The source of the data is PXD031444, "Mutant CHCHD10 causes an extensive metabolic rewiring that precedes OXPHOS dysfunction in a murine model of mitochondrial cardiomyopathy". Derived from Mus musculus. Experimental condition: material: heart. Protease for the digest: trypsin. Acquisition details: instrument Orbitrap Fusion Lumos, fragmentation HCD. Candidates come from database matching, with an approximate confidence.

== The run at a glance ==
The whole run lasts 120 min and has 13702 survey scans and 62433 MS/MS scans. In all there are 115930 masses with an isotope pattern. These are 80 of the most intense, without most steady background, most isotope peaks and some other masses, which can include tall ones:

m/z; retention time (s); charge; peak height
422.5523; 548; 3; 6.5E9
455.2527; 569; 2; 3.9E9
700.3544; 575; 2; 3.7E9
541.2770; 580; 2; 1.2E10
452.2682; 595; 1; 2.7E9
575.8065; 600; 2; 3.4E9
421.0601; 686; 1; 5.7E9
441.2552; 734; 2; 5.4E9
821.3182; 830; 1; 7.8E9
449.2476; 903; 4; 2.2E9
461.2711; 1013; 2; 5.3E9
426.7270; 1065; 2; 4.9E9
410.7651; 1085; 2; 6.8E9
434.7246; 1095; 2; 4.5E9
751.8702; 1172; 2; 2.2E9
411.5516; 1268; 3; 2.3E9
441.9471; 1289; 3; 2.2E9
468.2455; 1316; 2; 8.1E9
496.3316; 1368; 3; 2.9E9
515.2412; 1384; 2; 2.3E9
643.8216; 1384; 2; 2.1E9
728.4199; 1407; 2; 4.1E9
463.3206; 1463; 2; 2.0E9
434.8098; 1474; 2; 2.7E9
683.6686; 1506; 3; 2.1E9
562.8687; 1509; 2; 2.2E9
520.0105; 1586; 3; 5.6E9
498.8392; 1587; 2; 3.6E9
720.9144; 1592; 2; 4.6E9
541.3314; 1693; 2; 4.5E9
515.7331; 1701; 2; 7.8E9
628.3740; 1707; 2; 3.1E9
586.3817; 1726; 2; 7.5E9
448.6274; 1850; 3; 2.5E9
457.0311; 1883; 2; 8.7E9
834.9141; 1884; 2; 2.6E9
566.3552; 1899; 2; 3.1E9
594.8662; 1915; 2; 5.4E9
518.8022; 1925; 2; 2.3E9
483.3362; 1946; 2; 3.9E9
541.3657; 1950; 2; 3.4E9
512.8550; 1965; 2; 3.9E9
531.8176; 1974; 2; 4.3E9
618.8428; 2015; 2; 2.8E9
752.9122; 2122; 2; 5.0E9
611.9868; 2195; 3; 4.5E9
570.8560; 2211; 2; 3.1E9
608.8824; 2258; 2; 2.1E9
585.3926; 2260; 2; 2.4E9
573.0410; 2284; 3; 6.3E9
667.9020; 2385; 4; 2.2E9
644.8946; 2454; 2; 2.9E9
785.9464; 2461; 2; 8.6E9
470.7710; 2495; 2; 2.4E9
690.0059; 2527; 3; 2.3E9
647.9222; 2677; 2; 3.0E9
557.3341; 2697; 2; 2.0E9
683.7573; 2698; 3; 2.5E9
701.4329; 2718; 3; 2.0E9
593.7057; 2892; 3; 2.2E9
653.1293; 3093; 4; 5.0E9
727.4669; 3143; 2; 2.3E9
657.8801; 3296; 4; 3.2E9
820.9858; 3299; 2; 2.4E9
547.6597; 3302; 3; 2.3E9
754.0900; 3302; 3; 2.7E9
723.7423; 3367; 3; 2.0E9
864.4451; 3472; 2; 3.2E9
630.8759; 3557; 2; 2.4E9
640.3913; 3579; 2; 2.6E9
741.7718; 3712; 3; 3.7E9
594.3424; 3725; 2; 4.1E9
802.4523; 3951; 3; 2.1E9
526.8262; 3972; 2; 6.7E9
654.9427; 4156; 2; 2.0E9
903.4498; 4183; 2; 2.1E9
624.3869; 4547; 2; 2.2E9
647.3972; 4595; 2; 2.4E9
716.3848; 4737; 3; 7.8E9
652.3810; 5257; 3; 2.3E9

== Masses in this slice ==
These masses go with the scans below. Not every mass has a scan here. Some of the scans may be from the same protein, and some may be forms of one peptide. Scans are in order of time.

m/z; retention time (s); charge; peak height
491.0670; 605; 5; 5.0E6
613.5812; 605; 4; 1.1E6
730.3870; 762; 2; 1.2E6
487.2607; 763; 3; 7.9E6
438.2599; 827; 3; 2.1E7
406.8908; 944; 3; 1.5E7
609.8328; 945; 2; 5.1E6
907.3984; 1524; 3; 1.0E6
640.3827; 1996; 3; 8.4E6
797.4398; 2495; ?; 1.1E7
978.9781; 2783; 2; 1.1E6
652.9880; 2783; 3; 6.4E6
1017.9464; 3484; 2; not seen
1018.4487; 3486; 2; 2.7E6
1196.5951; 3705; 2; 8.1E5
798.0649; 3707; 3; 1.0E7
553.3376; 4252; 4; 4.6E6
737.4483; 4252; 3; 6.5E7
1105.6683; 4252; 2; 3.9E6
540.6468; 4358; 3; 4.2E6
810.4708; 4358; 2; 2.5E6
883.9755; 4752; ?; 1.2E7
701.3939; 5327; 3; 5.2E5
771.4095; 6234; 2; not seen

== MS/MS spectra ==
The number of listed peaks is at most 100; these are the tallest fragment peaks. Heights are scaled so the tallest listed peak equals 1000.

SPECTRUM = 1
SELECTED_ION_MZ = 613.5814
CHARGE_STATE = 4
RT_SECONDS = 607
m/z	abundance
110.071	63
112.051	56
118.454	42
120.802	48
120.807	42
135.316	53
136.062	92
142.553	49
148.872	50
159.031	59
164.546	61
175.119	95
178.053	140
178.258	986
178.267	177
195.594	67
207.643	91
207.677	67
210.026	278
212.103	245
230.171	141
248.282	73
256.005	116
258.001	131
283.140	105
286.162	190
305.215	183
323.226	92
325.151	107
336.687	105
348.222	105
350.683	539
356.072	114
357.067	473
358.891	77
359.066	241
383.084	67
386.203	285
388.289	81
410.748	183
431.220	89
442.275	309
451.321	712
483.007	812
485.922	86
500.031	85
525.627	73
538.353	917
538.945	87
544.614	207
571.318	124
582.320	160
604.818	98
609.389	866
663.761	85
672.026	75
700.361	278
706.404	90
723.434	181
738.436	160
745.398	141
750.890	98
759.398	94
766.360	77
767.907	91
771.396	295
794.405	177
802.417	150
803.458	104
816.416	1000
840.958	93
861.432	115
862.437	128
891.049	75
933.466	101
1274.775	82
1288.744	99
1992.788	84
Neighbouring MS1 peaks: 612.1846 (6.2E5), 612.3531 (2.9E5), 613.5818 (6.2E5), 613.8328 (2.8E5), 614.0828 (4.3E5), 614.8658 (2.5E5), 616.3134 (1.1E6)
First choice: (+304.21)-HEEAPGHRPTTNPNASK(+304.21) (confidence 99%)
From: Cysteine and glycine-rich protein 1 (Csrp1, P97315)
Fragment ions: [(816.416, "b12²⁺"), (538.353, "y2"), (609.389, "y3"), (451.321, "y1"), (350.683, "b3²⁺"), (442.275, "b1"), (771.396, "b4"), (386.203, "b4²⁺"), (700.361, "b3"), (212.103, "int. NP"), (544.614, "b12³⁺"), (286.162, "b2²⁺"), (305.215, "whole tag"), (410.748, "y5²⁺"), (723.434, "y4"), (571.318, "b2"), (283.140, "int. PNA"), (803.458, "y5-NH3"), (759.398, "b11²⁺"), (840.958, "y13²⁺"), (706.404, "y4-NH3"), (110.071, "immonium H")]

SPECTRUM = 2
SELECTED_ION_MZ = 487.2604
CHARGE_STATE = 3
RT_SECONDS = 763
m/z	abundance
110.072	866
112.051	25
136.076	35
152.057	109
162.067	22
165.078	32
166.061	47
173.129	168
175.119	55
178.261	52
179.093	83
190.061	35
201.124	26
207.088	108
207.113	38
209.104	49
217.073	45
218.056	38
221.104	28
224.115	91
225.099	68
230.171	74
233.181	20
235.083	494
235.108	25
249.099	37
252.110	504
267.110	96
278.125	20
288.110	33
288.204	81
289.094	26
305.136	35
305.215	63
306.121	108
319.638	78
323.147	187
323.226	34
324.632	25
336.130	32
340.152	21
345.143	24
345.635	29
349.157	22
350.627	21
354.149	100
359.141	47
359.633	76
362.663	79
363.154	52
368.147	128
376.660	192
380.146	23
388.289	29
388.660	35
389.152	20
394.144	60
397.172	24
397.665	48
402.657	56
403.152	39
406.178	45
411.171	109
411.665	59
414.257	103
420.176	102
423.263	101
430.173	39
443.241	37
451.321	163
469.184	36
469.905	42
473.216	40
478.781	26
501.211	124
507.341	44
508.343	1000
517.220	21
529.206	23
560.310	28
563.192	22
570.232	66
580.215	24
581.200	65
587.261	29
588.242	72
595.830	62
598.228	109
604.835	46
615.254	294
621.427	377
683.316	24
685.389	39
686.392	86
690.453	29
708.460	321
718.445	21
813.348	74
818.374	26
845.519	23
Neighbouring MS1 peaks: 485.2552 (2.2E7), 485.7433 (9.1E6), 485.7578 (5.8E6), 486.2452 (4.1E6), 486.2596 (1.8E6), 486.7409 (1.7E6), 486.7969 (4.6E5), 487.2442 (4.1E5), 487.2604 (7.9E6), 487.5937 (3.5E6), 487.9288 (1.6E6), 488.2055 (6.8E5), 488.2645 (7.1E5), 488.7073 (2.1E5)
First choice: NHAYEHSLGK(+304.21) (confidence 99%)
From: Perilipin-3 (Plin3, Q9DBG5)
Fragment ions: [(508.343, "y2"), (110.072, "immonium H"), (252.110, "b2"), (235.083, "b2-NH3"), (621.427, "y3"), (708.460, "y4"), (615.254, "b5"), (376.660, "b6²⁺"), (323.147, "b3"), (173.129, "int. SL-CO"), (451.321, "y1"), (368.147, "b6-NH3²⁺"), (501.211, "int. HAYE"), (411.171, "b7-H2O²⁺"), (598.228, "b5-NH3"), (306.121, "b3-NH3"), (207.088, "int. HS-H2O"), (414.257, "y5-H2O²⁺"), (420.176, "b7²⁺"), (423.263, "y5²⁺"), (267.110, "int. EH"), (224.115, "a2"), (225.099, "int. HS"), (305.215, "whole tag"), (595.830, "y8-H2O²⁺"), (411.665, "b7-NH3²⁺"), (209.104, "int. HA"), (604.835, "y8²⁺"), (430.173, "int. YEH"), (207.113, "int. AY-CO"), (249.099, "int. EH-H2O"), (469.184, "b4-NH3"), (136.076, "immonium Y"), (305.136, "b3-H2O"), (690.453, "y4-H2O"), (587.261, "a5"), (560.310, "y7-H2O²⁺"), (201.124, "int. SL"), (478.781, "y6-H2O²⁺"), (235.108, "int. AY"), (845.519, "y5")]

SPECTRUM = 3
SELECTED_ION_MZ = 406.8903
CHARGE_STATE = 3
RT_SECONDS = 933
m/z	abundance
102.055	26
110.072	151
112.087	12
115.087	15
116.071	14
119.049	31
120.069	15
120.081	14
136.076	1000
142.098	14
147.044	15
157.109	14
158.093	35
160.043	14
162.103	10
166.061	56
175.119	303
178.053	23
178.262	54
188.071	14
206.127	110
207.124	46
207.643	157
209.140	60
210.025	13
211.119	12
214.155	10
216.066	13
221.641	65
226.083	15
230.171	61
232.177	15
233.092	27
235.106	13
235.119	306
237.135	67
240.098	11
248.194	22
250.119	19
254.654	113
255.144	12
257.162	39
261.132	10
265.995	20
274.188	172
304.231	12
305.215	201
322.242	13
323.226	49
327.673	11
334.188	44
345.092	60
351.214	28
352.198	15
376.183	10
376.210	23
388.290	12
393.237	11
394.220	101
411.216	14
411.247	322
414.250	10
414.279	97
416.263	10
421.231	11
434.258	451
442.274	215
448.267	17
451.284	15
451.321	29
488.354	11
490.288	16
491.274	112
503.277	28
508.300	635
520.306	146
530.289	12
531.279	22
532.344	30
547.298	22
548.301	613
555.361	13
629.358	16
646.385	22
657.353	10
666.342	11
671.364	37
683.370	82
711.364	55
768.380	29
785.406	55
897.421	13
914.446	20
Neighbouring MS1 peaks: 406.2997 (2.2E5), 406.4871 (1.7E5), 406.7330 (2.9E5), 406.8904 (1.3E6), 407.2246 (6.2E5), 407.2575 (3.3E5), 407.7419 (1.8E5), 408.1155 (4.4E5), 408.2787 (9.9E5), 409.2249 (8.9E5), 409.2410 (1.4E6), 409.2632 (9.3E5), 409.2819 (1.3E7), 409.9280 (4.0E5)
First choice: (+304.21)-ENYPHVR (confidence 99%)
From: Perilipin-3 (Plin3, Q9DBG5)
Fragment ions: [(136.076, "immonium Y"), (508.300, "y4"), (548.301, "b2"), (434.258, "b1"), (411.247, "y3"), (235.119, "int. PH"), (175.119, "y1"), (305.215, "whole tag"), (274.188, "y2"), (110.072, "immonium H"), (520.306, "a2"), (254.654, "y4²⁺"), (491.274, "y4-NH3"), (206.127, "y3²⁺"), (394.220, "y3-NH3"), (683.370, "a3"), (237.135, "int. HV"), (209.140, "int. HV-CO"), (711.364, "b3"), (785.406, "y6"), (207.124, "int. PH-CO"), (334.188, "int. PHV"), (257.162, "y2-NH3"), (671.364, "y5"), (158.093, "y1-NH3"), (768.380, "y6-NH3"), (102.055, "immonium E"), (531.279, "b2-NH3"), (490.288, "y4-H2O"), (157.109, "y1-H2O"), (112.087, "immonium R-NH3"), (530.289, "b2-H2O"), (393.237, "y3-H2O"), (327.673, "y5-NH3²⁺")]

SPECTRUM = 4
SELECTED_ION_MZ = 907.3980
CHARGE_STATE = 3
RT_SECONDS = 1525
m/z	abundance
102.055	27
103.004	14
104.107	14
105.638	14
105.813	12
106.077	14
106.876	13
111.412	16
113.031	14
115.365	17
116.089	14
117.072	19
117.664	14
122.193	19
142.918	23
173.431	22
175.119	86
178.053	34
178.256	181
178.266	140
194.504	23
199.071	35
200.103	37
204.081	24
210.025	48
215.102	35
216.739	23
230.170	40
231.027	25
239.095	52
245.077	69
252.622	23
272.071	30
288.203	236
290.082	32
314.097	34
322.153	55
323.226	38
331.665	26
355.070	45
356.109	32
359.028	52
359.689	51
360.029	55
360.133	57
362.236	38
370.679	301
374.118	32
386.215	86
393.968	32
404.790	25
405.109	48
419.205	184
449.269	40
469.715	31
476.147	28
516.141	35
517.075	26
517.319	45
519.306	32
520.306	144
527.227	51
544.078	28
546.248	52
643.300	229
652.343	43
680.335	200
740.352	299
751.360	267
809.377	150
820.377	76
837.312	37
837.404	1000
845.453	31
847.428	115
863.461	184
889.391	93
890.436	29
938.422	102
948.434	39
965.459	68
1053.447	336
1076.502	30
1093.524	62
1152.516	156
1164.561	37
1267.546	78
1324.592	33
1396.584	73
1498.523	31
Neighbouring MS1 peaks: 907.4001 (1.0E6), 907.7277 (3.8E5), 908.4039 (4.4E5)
First choice: (+304.21)-GSAC(+57.02)EEDVDEC(+57.02)AQQPPPC(+57.02)GPGR (confidence 99%)
From: Latent-transforming growth factor beta-binding protein 4 (Ltbp4, Q8K4G1)
Fragment ions: [(837.404, "y8"), (1053.447, "b7"), (370.679, "y7²⁺"), (740.352, "y7"), (643.300, "y6"), (680.335, "b4"), (419.205, "y8²⁺"), (1152.516, "b8"), (809.377, "b5"), (520.306, "b3"), (938.422, "b6"), (386.215, "y4"), (175.119, "y1"), (1267.546, "b9"), (820.377, "y8-NH3"), (1396.584, "b10"), (245.077, "int. ED"), (965.459, "y9"), (1093.524, "y10"), (360.133, "int. C(+57.02)AQ"), (322.153, "y6²⁺"), (546.248, "y5"), (405.109, "int. DEC(+57.02)"), (652.343, "a4"), (449.269, "b2"), (948.434, "y9-NH3"), (362.236, "b1"), (200.103, "int. AQ"), (1164.561, "y11"), (215.102, "int. DV"), (1324.592, "y12"), (356.109, "int. EED-H2O"), (374.118, "int. EED"), (290.082, "int. C(+57.02)E"), (272.071, "int. C(+57.02)E-H2O"), (1076.502, "y10-NH3"), (476.147, "int. DEC(+57.02)A"), (102.055, "immonium E")]

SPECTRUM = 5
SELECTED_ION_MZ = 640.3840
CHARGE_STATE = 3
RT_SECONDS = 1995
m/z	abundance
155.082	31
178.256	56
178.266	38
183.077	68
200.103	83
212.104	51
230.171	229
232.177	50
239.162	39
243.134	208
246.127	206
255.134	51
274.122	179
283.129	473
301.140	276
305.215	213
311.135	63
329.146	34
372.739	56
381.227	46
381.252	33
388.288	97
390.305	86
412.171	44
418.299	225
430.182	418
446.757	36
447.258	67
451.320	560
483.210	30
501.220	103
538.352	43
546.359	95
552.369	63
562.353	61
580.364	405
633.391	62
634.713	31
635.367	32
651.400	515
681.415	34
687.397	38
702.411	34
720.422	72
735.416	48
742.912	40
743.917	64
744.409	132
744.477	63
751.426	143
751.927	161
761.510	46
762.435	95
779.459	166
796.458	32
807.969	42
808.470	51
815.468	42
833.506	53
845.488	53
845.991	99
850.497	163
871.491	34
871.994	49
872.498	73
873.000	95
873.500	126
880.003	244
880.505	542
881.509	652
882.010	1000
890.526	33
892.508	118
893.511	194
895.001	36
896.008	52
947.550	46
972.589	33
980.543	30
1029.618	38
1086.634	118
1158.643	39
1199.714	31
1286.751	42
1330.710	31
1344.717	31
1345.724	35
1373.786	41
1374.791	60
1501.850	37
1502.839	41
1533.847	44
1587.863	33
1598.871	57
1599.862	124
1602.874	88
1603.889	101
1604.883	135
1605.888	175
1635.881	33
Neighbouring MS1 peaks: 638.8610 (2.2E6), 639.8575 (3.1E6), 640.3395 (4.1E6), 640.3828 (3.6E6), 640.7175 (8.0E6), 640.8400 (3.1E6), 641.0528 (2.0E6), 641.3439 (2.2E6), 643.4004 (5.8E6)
First choice: (+304.21)-IQSSIGGPNPGRK(+304.21) (confidence 99%)
From: NHL repeat-containing protein 2 (Nhlrc2, Q8BZW8)
Fragment ions: [(451.320, "y1"), (418.299, "b1"), (305.215, "whole tag"), (751.927, "y12²⁺+i"), (751.426, "y12²⁺"), (873.500, "b6-NH3"), (1086.634, "y8"), (546.359, "b2"), (390.305, "a1"), (720.422, "b4"), (744.477, "y4-NH3"), (633.391, "b3"), (1374.791, "y11+i"), (372.739, "y4-NH3²⁺"), (833.506, "b5"), (947.550, "b7"), (1286.751, "y10"), (1373.786, "y11"), (742.912, "y12-NH3²⁺"), (1158.643, "b9"), (1029.618, "y7"), (687.397, "y11²⁺"), (1501.850, "y12"), (702.411, "b4-H2O"), (890.526, "b6"), (381.252, "y4²⁺"), (972.589, "y6"), (635.367, "y10-NH3²⁺"), (1199.714, "y9"), (634.713, "parent-NH3³⁺")]

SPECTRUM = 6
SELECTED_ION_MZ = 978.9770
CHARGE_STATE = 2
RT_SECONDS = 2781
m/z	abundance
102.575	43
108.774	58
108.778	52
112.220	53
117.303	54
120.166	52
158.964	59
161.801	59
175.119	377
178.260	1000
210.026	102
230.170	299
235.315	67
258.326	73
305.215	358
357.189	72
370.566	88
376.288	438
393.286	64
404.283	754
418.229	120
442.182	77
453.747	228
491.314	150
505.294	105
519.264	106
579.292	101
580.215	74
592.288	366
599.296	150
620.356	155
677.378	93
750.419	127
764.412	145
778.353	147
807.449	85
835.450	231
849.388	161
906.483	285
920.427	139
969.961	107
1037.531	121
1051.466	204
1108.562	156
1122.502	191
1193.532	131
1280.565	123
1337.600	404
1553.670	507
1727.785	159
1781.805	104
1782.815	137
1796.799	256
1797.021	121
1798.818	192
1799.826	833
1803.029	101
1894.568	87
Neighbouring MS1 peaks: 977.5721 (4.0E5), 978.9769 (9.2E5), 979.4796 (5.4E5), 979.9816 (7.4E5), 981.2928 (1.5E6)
First choice: (+304.21)-VSEGSAAMAAGESMAQR (confidence 99%)
From: Oligoribonuclease, mitochondrial (Rexo2, Q9D8S4)
Fragment ions: [(404.283, "b1"), (1553.670, "y16"), (376.288, "a1"), (1337.600, "y14"), (175.119, "y1"), (592.288, "y5"), (305.215, "whole tag"), (906.483, "b7"), (835.450, "b6"), (1051.466, "y10"), (1122.502, "y11"), (849.388, "y8"), (1108.562, "b9"), (620.356, "b3"), (491.314, "b2"), (778.353, "y7"), (764.412, "b5"), (920.427, "y9"), (1193.532, "y12"), (1280.565, "y13"), (1037.531, "b8"), (969.961, "parent-H2O²⁺"), (677.378, "b4"), (807.449, "a6"), (357.189, "y3-NH3")]

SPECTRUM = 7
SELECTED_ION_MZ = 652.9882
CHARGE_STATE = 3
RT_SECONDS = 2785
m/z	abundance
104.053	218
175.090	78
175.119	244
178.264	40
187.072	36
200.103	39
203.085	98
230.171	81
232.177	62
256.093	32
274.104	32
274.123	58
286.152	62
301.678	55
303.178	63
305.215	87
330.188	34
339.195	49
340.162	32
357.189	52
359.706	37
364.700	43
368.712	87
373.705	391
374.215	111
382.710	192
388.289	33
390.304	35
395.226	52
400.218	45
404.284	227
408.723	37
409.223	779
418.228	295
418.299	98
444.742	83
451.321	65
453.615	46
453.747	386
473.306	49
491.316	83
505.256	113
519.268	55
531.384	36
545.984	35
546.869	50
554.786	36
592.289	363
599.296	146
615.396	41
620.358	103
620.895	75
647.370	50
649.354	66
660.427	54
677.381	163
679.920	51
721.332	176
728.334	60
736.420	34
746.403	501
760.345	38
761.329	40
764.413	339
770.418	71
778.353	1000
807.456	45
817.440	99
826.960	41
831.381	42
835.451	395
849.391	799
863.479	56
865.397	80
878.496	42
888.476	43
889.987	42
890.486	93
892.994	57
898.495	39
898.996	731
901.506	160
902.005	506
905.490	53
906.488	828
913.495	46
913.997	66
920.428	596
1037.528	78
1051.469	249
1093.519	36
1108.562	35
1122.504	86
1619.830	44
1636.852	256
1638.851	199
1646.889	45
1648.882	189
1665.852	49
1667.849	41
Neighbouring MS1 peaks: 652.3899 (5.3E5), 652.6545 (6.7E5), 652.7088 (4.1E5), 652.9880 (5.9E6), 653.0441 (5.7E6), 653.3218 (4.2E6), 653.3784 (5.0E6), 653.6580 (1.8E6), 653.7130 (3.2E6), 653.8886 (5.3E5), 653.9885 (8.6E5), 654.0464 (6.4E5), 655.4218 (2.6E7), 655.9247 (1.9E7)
The same neutral mass as scan 6, at another charge and at about the same time. The peaks in common include scan 6's b9, y1, y5, y7, y8, y9, y10 and y11.
First choice: (+304.21)-VSEGSAAMAAGESMAQR (confidence 99%)
From: Oligoribonuclease, mitochondrial (Rexo2, Q9D8S4)
Fragment ions: [(778.353, "y7"), (906.488, "b7"), (849.391, "y8"), (920.428, "y9"), (746.403, "b5-H2O"), (835.451, "b6"), (592.289, "y5"), (764.413, "b5"), (1051.469, "y10"), (175.119, "y1"), (404.284, "b1"), (104.053, "immonium M"), (721.332, "y6"), (677.381, "b4"), (505.256, "y4"), (374.215, "y3"), (620.358, "b3"), (817.440, "b6-H2O"), (203.085, "int. AM"), (305.215, "whole tag"), (1122.504, "y11"), (491.316, "b2"), (175.090, "int. AM-CO"), (1037.528, "b8"), (303.178, "y2"), (286.152, "y2-NH3"), (274.123, "int. AAM"), (357.189, "y3-NH3"), (473.306, "b2-H2O"), (807.456, "a6"), (888.476, "b7-H2O"), (831.381, "y8-H2O"), (878.496, "a7"), (761.329, "y7-NH3"), (200.103, "int. AQ"), (760.345, "y7-H2O"), (187.072, "int. EG"), (1108.562, "b9"), (736.420, "a5"), (274.104, "int. SEG"), (256.093, "int. SEG-H2O")]

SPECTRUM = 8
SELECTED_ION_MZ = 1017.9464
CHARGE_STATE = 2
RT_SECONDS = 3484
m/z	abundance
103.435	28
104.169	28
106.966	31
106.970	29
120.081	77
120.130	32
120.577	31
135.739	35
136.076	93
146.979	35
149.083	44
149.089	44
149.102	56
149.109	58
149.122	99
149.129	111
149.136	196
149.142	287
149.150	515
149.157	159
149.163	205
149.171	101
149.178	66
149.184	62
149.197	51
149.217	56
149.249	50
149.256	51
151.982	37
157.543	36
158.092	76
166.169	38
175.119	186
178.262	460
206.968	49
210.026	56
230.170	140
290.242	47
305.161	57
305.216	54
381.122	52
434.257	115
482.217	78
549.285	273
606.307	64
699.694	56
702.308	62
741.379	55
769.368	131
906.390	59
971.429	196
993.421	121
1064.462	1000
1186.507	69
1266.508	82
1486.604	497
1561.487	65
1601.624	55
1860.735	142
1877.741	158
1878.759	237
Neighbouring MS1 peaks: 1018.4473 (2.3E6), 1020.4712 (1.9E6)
First choice: (+304.21)-EDGYSDASGFGYC(+57.02)FR (confidence 99%)
From: Latent-transforming growth factor beta-binding protein 4 (Ltbp4, Q8K4G1)
Fragment ions: [(1064.462, "y9"), (1486.604, "y13"), (549.285, "b2"), (971.429, "b6"), (175.119, "y1"), (769.368, "b4"), (993.421, "y8"), (434.257, "b1"), (136.076, "immonium Y"), (1266.508, "y11"), (482.217, "y3"), (120.081, "immonium F"), (158.092, "y1-NH3"), (1186.507, "b9"), (606.307, "b3"), (702.308, "y5"), (906.390, "y7"), (305.161, "y2-NH3"), (1601.624, "y14"), (305.216, "whole tag"), (381.122, "int. GYC(+57.02)")]

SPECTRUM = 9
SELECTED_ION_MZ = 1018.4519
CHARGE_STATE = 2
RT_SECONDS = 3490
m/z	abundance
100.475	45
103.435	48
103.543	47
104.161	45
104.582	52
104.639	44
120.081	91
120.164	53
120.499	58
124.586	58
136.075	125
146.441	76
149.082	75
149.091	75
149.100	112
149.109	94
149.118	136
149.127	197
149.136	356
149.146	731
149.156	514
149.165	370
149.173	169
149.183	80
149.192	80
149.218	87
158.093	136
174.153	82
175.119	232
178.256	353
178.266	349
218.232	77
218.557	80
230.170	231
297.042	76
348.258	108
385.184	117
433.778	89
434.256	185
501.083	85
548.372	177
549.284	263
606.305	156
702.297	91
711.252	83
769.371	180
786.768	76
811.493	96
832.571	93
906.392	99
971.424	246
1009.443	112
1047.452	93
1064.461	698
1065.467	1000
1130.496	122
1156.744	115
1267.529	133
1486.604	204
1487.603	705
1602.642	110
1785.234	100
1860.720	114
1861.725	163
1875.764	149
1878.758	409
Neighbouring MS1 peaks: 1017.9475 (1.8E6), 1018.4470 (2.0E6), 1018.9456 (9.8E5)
First choice: (+304.21)-EDGYSDASGFGYC(+57.02)FR picked at isotope +1 (confidence 99%)
From: Latent-transforming growth factor beta-binding protein 4 (Ltbp4, Q8K4G1)
Fragment ions: [(1065.467, "y9+i"), (1487.603, "y13+i"), (1064.461, "y9"), (549.284, "b2"), (971.424, "b6"), (175.119, "y1"), (1486.604, "y13"), (434.256, "b1"), (769.371, "b4"), (606.305, "b3"), (158.093, "y1-NH3"), (136.075, "immonium Y"), (906.392, "y7"), (702.297, "y5"), (120.081, "immonium F")]

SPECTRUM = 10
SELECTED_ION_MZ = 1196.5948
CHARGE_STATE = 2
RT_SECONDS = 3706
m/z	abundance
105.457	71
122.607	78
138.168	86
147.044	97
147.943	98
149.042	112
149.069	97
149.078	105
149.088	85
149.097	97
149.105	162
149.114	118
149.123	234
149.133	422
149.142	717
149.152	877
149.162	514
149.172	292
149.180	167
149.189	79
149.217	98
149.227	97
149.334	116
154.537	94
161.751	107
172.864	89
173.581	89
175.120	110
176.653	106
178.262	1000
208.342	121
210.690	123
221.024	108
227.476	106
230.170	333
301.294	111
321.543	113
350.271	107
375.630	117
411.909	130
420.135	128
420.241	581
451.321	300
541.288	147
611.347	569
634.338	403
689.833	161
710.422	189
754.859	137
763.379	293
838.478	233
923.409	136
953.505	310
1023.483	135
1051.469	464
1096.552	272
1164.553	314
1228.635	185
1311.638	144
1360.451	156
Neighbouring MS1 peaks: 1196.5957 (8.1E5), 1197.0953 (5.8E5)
First choice: (+304.21)-DVDEC(+57.02)QLFQDQVC(+57.02)K(+304.21) (confidence 99%)
From: Latent-transforming growth factor beta-binding protein 4 (Ltbp4, Q8K4G1)
Fragment ions: [(420.241, "b1"), (611.347, "y2"), (1051.469, "b6"), (634.338, "b3"), (1164.553, "b7"), (953.505, "y5"), (451.321, "y1"), (763.379, "b4"), (838.478, "y4"), (710.422, "y3"), (1228.635, "y7"), (923.409, "b5")]

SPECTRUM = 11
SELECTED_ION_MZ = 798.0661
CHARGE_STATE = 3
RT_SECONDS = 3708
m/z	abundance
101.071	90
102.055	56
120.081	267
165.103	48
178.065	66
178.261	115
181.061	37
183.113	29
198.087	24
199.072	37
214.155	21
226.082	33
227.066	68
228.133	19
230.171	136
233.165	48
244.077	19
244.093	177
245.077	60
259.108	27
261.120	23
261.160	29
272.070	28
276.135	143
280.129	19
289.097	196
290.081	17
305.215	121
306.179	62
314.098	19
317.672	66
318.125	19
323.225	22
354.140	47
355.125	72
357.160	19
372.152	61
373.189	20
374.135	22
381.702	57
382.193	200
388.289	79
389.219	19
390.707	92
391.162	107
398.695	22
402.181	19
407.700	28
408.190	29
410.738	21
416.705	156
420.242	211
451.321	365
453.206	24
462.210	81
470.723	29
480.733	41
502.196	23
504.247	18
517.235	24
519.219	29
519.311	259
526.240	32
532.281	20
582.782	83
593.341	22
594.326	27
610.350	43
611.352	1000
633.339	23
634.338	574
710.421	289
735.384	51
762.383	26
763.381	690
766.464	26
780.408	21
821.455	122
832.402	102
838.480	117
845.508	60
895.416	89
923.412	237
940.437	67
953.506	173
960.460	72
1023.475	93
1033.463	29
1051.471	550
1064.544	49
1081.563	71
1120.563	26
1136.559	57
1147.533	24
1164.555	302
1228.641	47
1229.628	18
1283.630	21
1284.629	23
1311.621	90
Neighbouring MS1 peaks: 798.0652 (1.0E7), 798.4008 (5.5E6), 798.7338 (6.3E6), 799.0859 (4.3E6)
The same neutral mass as scan 10, in a different charge state and at about the same time. Recurring here: scan 10's b6, b7, y1, y2, y3, y4, y5 and y7.
First choice: (+304.21)-DVDEC(+57.02)QLFQDQVC(+57.02)K(+304.21) (confidence 99%)
From: Latent-transforming growth factor beta-binding protein 4 (Ltbp4, Q8K4G1)
Fragment ions: [(611.352, "y2"), (763.381, "b4"), (634.338, "b3"), (1051.471, "b6"), (451.321, "y1"), (1164.555, "b7"), (710.421, "y3"), (120.081, "immonium F"), (519.311, "b2"), (923.412, "b5"), (420.242, "b1"), (289.097, "int. C(+57.02)Q"), (244.093, "int. QD"), (953.506, "y5"), (276.135, "int. FQ"), (821.455, "y4-NH3"), (305.215, "whole tag"), (838.480, "y4"), (391.162, "int. FQD"), (1023.475, "a6"), (101.071, "immonium Q"), (1311.621, "b8"), (895.416, "a5"), (1081.563, "y6"), (227.066, "int. DE-H2O"), (306.179, "y2²⁺"), (372.152, "int. QDQ"), (245.077, "int. DE"), (1136.559, "a7"), (102.055, "immonium E"), (735.384, "a4"), (1064.544, "y6-NH3"), (233.165, "int. LF-CO"), (1228.641, "y7"), (519.219, "int. FQDQ"), (1033.463, "b6-H2O"), (261.160, "int. LF"), (272.070, "int. EC(+57.02)-H2O"), (594.326, "y2-NH3"), (1147.533, "b7-NH3"), (1284.629, "a8+i"), (593.341, "y2-H2O"), (1283.630, "a8"), (532.281, "y6-H2O²⁺"), (402.181, "int. C(+57.02)QL"), (228.133, "int. QV"), (389.219, "int. QLF"), (504.247, "int. LFQD"), (290.081, "int. EC(+57.02)")]

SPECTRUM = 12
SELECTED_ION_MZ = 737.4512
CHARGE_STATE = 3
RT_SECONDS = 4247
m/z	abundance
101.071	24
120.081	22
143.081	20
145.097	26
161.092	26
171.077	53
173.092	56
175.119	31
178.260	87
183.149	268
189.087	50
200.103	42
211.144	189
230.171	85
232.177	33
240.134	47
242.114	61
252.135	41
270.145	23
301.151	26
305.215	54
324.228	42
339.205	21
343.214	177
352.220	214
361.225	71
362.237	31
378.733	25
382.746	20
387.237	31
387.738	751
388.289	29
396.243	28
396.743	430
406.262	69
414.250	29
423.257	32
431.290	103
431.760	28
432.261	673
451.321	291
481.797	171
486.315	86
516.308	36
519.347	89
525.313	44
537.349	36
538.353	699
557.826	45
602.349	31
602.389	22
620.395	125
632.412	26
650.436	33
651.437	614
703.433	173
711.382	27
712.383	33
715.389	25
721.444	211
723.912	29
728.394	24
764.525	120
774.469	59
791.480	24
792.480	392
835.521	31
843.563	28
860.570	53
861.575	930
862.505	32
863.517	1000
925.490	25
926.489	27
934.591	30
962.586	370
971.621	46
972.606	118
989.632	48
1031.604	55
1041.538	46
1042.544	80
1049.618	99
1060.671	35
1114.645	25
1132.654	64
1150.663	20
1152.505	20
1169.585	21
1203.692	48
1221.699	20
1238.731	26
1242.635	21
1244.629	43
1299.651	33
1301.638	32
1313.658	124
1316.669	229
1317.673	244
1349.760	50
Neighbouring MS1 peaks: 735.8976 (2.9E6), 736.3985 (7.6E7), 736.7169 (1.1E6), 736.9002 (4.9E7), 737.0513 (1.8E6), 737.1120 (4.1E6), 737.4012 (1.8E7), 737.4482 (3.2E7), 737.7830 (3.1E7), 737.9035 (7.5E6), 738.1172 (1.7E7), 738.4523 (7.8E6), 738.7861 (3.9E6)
First choice: (+304.21)-TLTTAAVSTAQPILSK(+304.21) (confidence 99%)
From: Perilipin-3 (Plin3, Q9DBG5)
Fragment ions: [(863.517, "b6"), (861.575, "y5"), (538.353, "y2"), (651.437, "y3"), (792.480, "b5"), (962.586, "b7"), (451.321, "y1"), (183.149, "int. PI-CO"), (721.444, "b4"), (211.144, "int. PI"), (703.433, "b4-H2O"), (620.395, "b3"), (764.525, "y4"), (972.606, "y6-NH3"), (431.290, "y5²⁺"), (1049.618, "b8"), (519.347, "b2"), (486.315, "y6-H2O²⁺"), (406.262, "b1"), (1132.654, "b9-H2O"), (774.469, "b5-H2O"), (173.092, "int. TA"), (1031.604, "b8-H2O"), (305.215, "whole tag"), (171.077, "int. ST-H2O"), (1349.760, "b11"), (189.087, "int. ST"), (1203.692, "b10-H2O"), (989.632, "y6"), (971.621, "y6-H2O"), (200.103, "int. AQ"), (324.228, "int. PIL"), (1060.671, "y7"), (835.521, "a6"), (934.591, "a7"), (843.563, "y5-H2O"), (145.097, "int. TA-CO"), (161.092, "int. ST-CO"), (301.151, "int. TAQ"), (101.071, "immonium Q"), (602.389, "b3-H2O"), (339.205, "int. QPI"), (1221.699, "b10"), (1150.663, "b9"), (143.081, "int. AA")]

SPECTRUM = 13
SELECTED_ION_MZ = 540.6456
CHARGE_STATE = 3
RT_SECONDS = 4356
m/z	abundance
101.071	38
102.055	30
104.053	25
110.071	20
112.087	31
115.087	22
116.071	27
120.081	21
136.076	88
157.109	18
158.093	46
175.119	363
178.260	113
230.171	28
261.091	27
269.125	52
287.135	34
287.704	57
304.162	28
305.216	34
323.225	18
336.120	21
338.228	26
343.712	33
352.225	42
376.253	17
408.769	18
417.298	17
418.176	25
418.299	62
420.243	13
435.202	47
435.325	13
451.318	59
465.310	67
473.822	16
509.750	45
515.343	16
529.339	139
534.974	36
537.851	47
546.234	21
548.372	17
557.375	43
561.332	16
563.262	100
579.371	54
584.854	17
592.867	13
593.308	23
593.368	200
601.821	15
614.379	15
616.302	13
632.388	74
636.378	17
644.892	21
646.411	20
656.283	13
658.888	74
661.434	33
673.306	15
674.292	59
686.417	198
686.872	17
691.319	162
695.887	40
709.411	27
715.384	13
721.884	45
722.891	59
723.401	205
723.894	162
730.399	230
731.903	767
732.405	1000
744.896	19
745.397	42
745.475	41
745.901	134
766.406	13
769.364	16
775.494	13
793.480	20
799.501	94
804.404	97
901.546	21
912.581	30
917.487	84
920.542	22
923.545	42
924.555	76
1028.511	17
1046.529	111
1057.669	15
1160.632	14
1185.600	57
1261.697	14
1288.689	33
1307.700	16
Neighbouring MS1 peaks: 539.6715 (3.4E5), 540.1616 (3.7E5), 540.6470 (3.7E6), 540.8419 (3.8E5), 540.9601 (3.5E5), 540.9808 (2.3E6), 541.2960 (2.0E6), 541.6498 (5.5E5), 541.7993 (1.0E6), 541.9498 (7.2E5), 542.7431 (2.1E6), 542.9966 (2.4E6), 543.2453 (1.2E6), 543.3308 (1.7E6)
First choice: (+304.21)-IRELLQQMER (confidence 99%)
From: Glutathione S-transferase LANCL1 (Lancl1, O89112)
Fragment ions: [(175.119, "y1"), (593.368, "b7²⁺"), (686.417, "b3-NH3"), (691.319, "y5"), (529.339, "b6²⁺"), (1046.529, "y8"), (563.262, "y4"), (804.404, "y6"), (799.501, "b4-NH3"), (917.487, "y7"), (658.888, "b8²⁺"), (465.310, "b5²⁺"), (418.299, "b1"), (674.292, "y5-NH3"), (1185.600, "y9-NH3"), (287.704, "b2²⁺"), (435.202, "y3"), (158.093, "y1-NH3"), (557.375, "b2-NH3"), (352.225, "b3²⁺"), (101.071, "immonium Q"), (534.974, "parent-NH3³⁺"), (305.216, "whole tag"), (287.135, "y2-NH3"), (343.712, "b3-NH3²⁺"), (112.087, "immonium R-NH3"), (912.581, "b5-NH3"), (102.055, "immonium E"), (304.162, "y2"), (418.176, "y3-NH3"), (104.053, "immonium M"), (593.308, "y9-NH3²⁺"), (546.234, "y4-NH3"), (157.109, "y1-H2O"), (408.769, "b4²⁺"), (1028.511, "y8-H2O"), (584.854, "b7-NH3²⁺"), (601.821, "y9²⁺"), (673.306, "y5-H2O"), (1057.669, "b6")]

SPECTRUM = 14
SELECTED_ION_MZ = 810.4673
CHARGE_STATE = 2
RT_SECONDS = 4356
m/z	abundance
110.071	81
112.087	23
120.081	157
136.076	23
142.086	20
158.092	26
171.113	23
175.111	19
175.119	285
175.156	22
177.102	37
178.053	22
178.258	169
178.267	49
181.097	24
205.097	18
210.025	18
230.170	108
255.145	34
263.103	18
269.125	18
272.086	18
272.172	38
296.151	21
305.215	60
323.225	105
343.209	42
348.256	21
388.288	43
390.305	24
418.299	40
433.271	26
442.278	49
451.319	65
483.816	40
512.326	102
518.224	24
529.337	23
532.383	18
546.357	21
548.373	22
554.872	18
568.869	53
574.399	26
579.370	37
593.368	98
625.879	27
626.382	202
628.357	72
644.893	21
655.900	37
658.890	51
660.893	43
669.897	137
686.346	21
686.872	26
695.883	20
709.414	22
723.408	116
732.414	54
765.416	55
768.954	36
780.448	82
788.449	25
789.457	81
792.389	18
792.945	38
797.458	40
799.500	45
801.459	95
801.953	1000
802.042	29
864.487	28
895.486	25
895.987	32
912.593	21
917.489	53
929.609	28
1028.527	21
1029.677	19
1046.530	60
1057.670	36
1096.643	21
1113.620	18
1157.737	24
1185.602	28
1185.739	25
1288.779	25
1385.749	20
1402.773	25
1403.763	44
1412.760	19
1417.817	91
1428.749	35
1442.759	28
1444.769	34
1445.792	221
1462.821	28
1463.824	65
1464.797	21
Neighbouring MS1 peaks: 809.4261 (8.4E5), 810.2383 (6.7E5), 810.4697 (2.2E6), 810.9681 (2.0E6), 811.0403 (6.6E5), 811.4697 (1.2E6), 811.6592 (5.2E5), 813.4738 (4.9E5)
The same neutral mass as scan 13, in a different charge state and at about the same time. Shared peaks include that scan's b1, b6, b6²⁺, b7²⁺, b8²⁺, y1, y7 and y8.
First choice: (+304.21)-IRELLQQMER (confidence 99%)
From: Glutathione S-transferase LANCL1 (Lancl1, O89112)
Fragment ions: [(801.953, "parent-NH3²⁺"), (175.119, "y1"), (723.408, "b9²⁺"), (593.368, "b7²⁺"), (801.459, "parent-H2O²⁺"), (305.215, "whole tag"), (1046.530, "y8"), (917.489, "y7"), (658.890, "b8²⁺"), (799.500, "b4-NH3"), (418.299, "b1"), (1057.670, "b6"), (1185.602, "y9-NH3"), (929.609, "b5"), (574.399, "b2"), (158.092, "y1-NH3"), (1185.739, "b7"), (1157.737, "a7"), (390.305, "a1"), (529.337, "b6²⁺"), (112.087, "immonium R-NH3"), (1028.527, "y8-H2O"), (1029.677, "a6")]

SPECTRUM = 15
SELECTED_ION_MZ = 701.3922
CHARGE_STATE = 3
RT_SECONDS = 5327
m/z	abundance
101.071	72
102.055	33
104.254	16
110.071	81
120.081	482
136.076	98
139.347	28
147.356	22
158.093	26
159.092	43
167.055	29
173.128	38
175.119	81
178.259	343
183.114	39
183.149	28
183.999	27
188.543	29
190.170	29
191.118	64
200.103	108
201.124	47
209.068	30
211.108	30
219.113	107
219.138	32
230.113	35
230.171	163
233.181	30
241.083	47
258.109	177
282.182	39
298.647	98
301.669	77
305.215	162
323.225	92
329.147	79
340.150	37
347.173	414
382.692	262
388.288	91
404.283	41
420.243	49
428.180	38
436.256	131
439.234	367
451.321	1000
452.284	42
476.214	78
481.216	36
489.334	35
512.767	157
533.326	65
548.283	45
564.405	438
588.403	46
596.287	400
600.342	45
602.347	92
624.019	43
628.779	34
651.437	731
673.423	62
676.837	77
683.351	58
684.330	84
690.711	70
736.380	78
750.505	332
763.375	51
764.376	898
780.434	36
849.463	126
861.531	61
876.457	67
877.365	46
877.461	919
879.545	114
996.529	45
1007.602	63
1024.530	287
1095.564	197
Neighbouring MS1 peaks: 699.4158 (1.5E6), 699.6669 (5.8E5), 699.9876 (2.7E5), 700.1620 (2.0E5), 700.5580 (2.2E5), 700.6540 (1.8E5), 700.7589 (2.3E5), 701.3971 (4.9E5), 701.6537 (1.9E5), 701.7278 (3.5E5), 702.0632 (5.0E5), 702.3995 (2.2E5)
First choice: (+304.21)-MC(+57.02)PAIFAQEVSLK(+304.21) (confidence 99%)
From: PI-PLC X domain-containing protein 3 (Plcxd3, Q8BLJ3)
Fragment ions: [(451.321, "y1"), (877.461, "b5"), (764.376, "b4"), (651.437, "y3"), (120.081, "immonium F"), (564.405, "y2"), (347.173, "int. FAQ"), (596.287, "b2"), (750.505, "y4"), (1024.530, "b6"), (1095.564, "b7"), (258.109, "int. QE"), (305.215, "whole tag"), (436.256, "b1"), (849.463, "a5"), (879.545, "y5"), (200.103, "int. AQ"), (219.113, "int. FA"), (329.147, "int. AQE"), (476.214, "int. FAQE"), (736.380, "a4"), (101.071, "immonium Q"), (191.118, "int. FA-CO"), (1007.602, "y6"), (861.531, "y5-H2O"), (201.124, "int. SL"), (996.529, "a6"), (282.182, "int. PAI"), (183.114, "int. SL-H2O"), (173.128, "int. SL-CO"), (230.113, "int. QE-CO"), (102.055, "immonium E")]

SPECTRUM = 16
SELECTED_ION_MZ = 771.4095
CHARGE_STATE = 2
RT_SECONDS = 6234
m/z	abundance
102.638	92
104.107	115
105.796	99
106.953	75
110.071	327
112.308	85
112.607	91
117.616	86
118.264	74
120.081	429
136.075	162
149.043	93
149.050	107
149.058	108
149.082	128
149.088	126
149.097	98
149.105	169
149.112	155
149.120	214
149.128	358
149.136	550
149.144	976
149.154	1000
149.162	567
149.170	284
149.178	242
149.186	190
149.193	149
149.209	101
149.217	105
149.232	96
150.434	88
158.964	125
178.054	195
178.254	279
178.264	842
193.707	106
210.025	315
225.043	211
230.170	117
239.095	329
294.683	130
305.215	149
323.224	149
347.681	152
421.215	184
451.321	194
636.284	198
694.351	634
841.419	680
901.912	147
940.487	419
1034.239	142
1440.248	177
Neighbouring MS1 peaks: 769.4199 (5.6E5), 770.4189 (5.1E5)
First choice: unidentified

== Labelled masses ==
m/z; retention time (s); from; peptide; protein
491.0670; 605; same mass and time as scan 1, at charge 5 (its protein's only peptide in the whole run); (+304.21)-HEEAPGHRPTTNPNASK(+304.21); Csrp1 (rests on one peptide)
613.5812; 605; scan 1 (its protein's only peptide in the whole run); (+304.21)-HEEAPGHRPTTNPNASK(+304.21); Csrp1 (rests on one peptide)
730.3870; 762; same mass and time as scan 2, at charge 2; NHAYEHSLGK(+304.21); Plin3
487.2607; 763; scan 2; NHAYEHSLGK(+304.21); Plin3
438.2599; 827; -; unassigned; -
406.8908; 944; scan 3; (+304.21)-ENYPHVR; Plin3
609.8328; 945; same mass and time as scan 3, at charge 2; (+304.21)-ENYPHVR; Plin3
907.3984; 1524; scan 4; (+304.21)-GSAC(+57.02)EEDVDEC(+57.02)AQQPPPC(+57.02)GPGR; Ltbp4
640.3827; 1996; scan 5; (+304.21)-IQSSIGGPNPGRK(+304.21); Nhlrc2
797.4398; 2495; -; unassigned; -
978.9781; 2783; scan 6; (+304.21)-VSEGSAAMAAGESMAQR; Rexo2
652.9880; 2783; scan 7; (+304.21)-VSEGSAAMAAGESMAQR; Rexo2
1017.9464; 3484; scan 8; (+304.21)-EDGYSDASGFGYC(+57.02)FR; Ltbp4
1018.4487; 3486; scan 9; (+304.21)-EDGYSDASGFGYC(+57.02)FR picked at isotope +1; Ltbp4
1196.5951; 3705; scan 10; (+304.21)-DVDEC(+57.02)QLFQDQVC(+57.02)K(+304.21); Ltbp4
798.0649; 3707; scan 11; (+304.21)-DVDEC(+57.02)QLFQDQVC(+57.02)K(+304.21); Ltbp4
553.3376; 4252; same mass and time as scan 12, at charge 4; (+304.21)-TLTTAAVSTAQPILSK(+304.21); Plin3
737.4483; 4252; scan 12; (+304.21)-TLTTAAVSTAQPILSK(+304.21); Plin3
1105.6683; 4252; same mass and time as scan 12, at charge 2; (+304.21)-TLTTAAVSTAQPILSK(+304.21); Plin3
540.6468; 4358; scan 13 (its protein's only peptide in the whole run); (+304.21)-IRELLQQMER; Lancl1 (rests on one peptide)
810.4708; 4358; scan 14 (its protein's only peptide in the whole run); (+304.21)-IRELLQQMER; Lancl1 (rests on one peptide)
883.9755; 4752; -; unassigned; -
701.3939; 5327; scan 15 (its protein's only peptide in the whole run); (+304.21)-MC(+57.02)PAIFAQEVSLK(+304.21); Plcxd3 (rests on one peptide)
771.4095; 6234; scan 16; unassigned; -

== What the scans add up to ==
- Scans 2, 3 and 12: 3 peptides of Perilipin-3 (Plin3, Q9DBG5). These scans cover residues 51-57, 69-84 and 252-261 of its 437 residues.
- Scans 4, 8, 9, 10 and 11: 3 peptides of Latent-transforming growth factor beta-binding protein 4 (Ltbp4, Q8K4G1). These scans cover residues 276-290, 747-768 and 1295-1308 of its 1666 residues.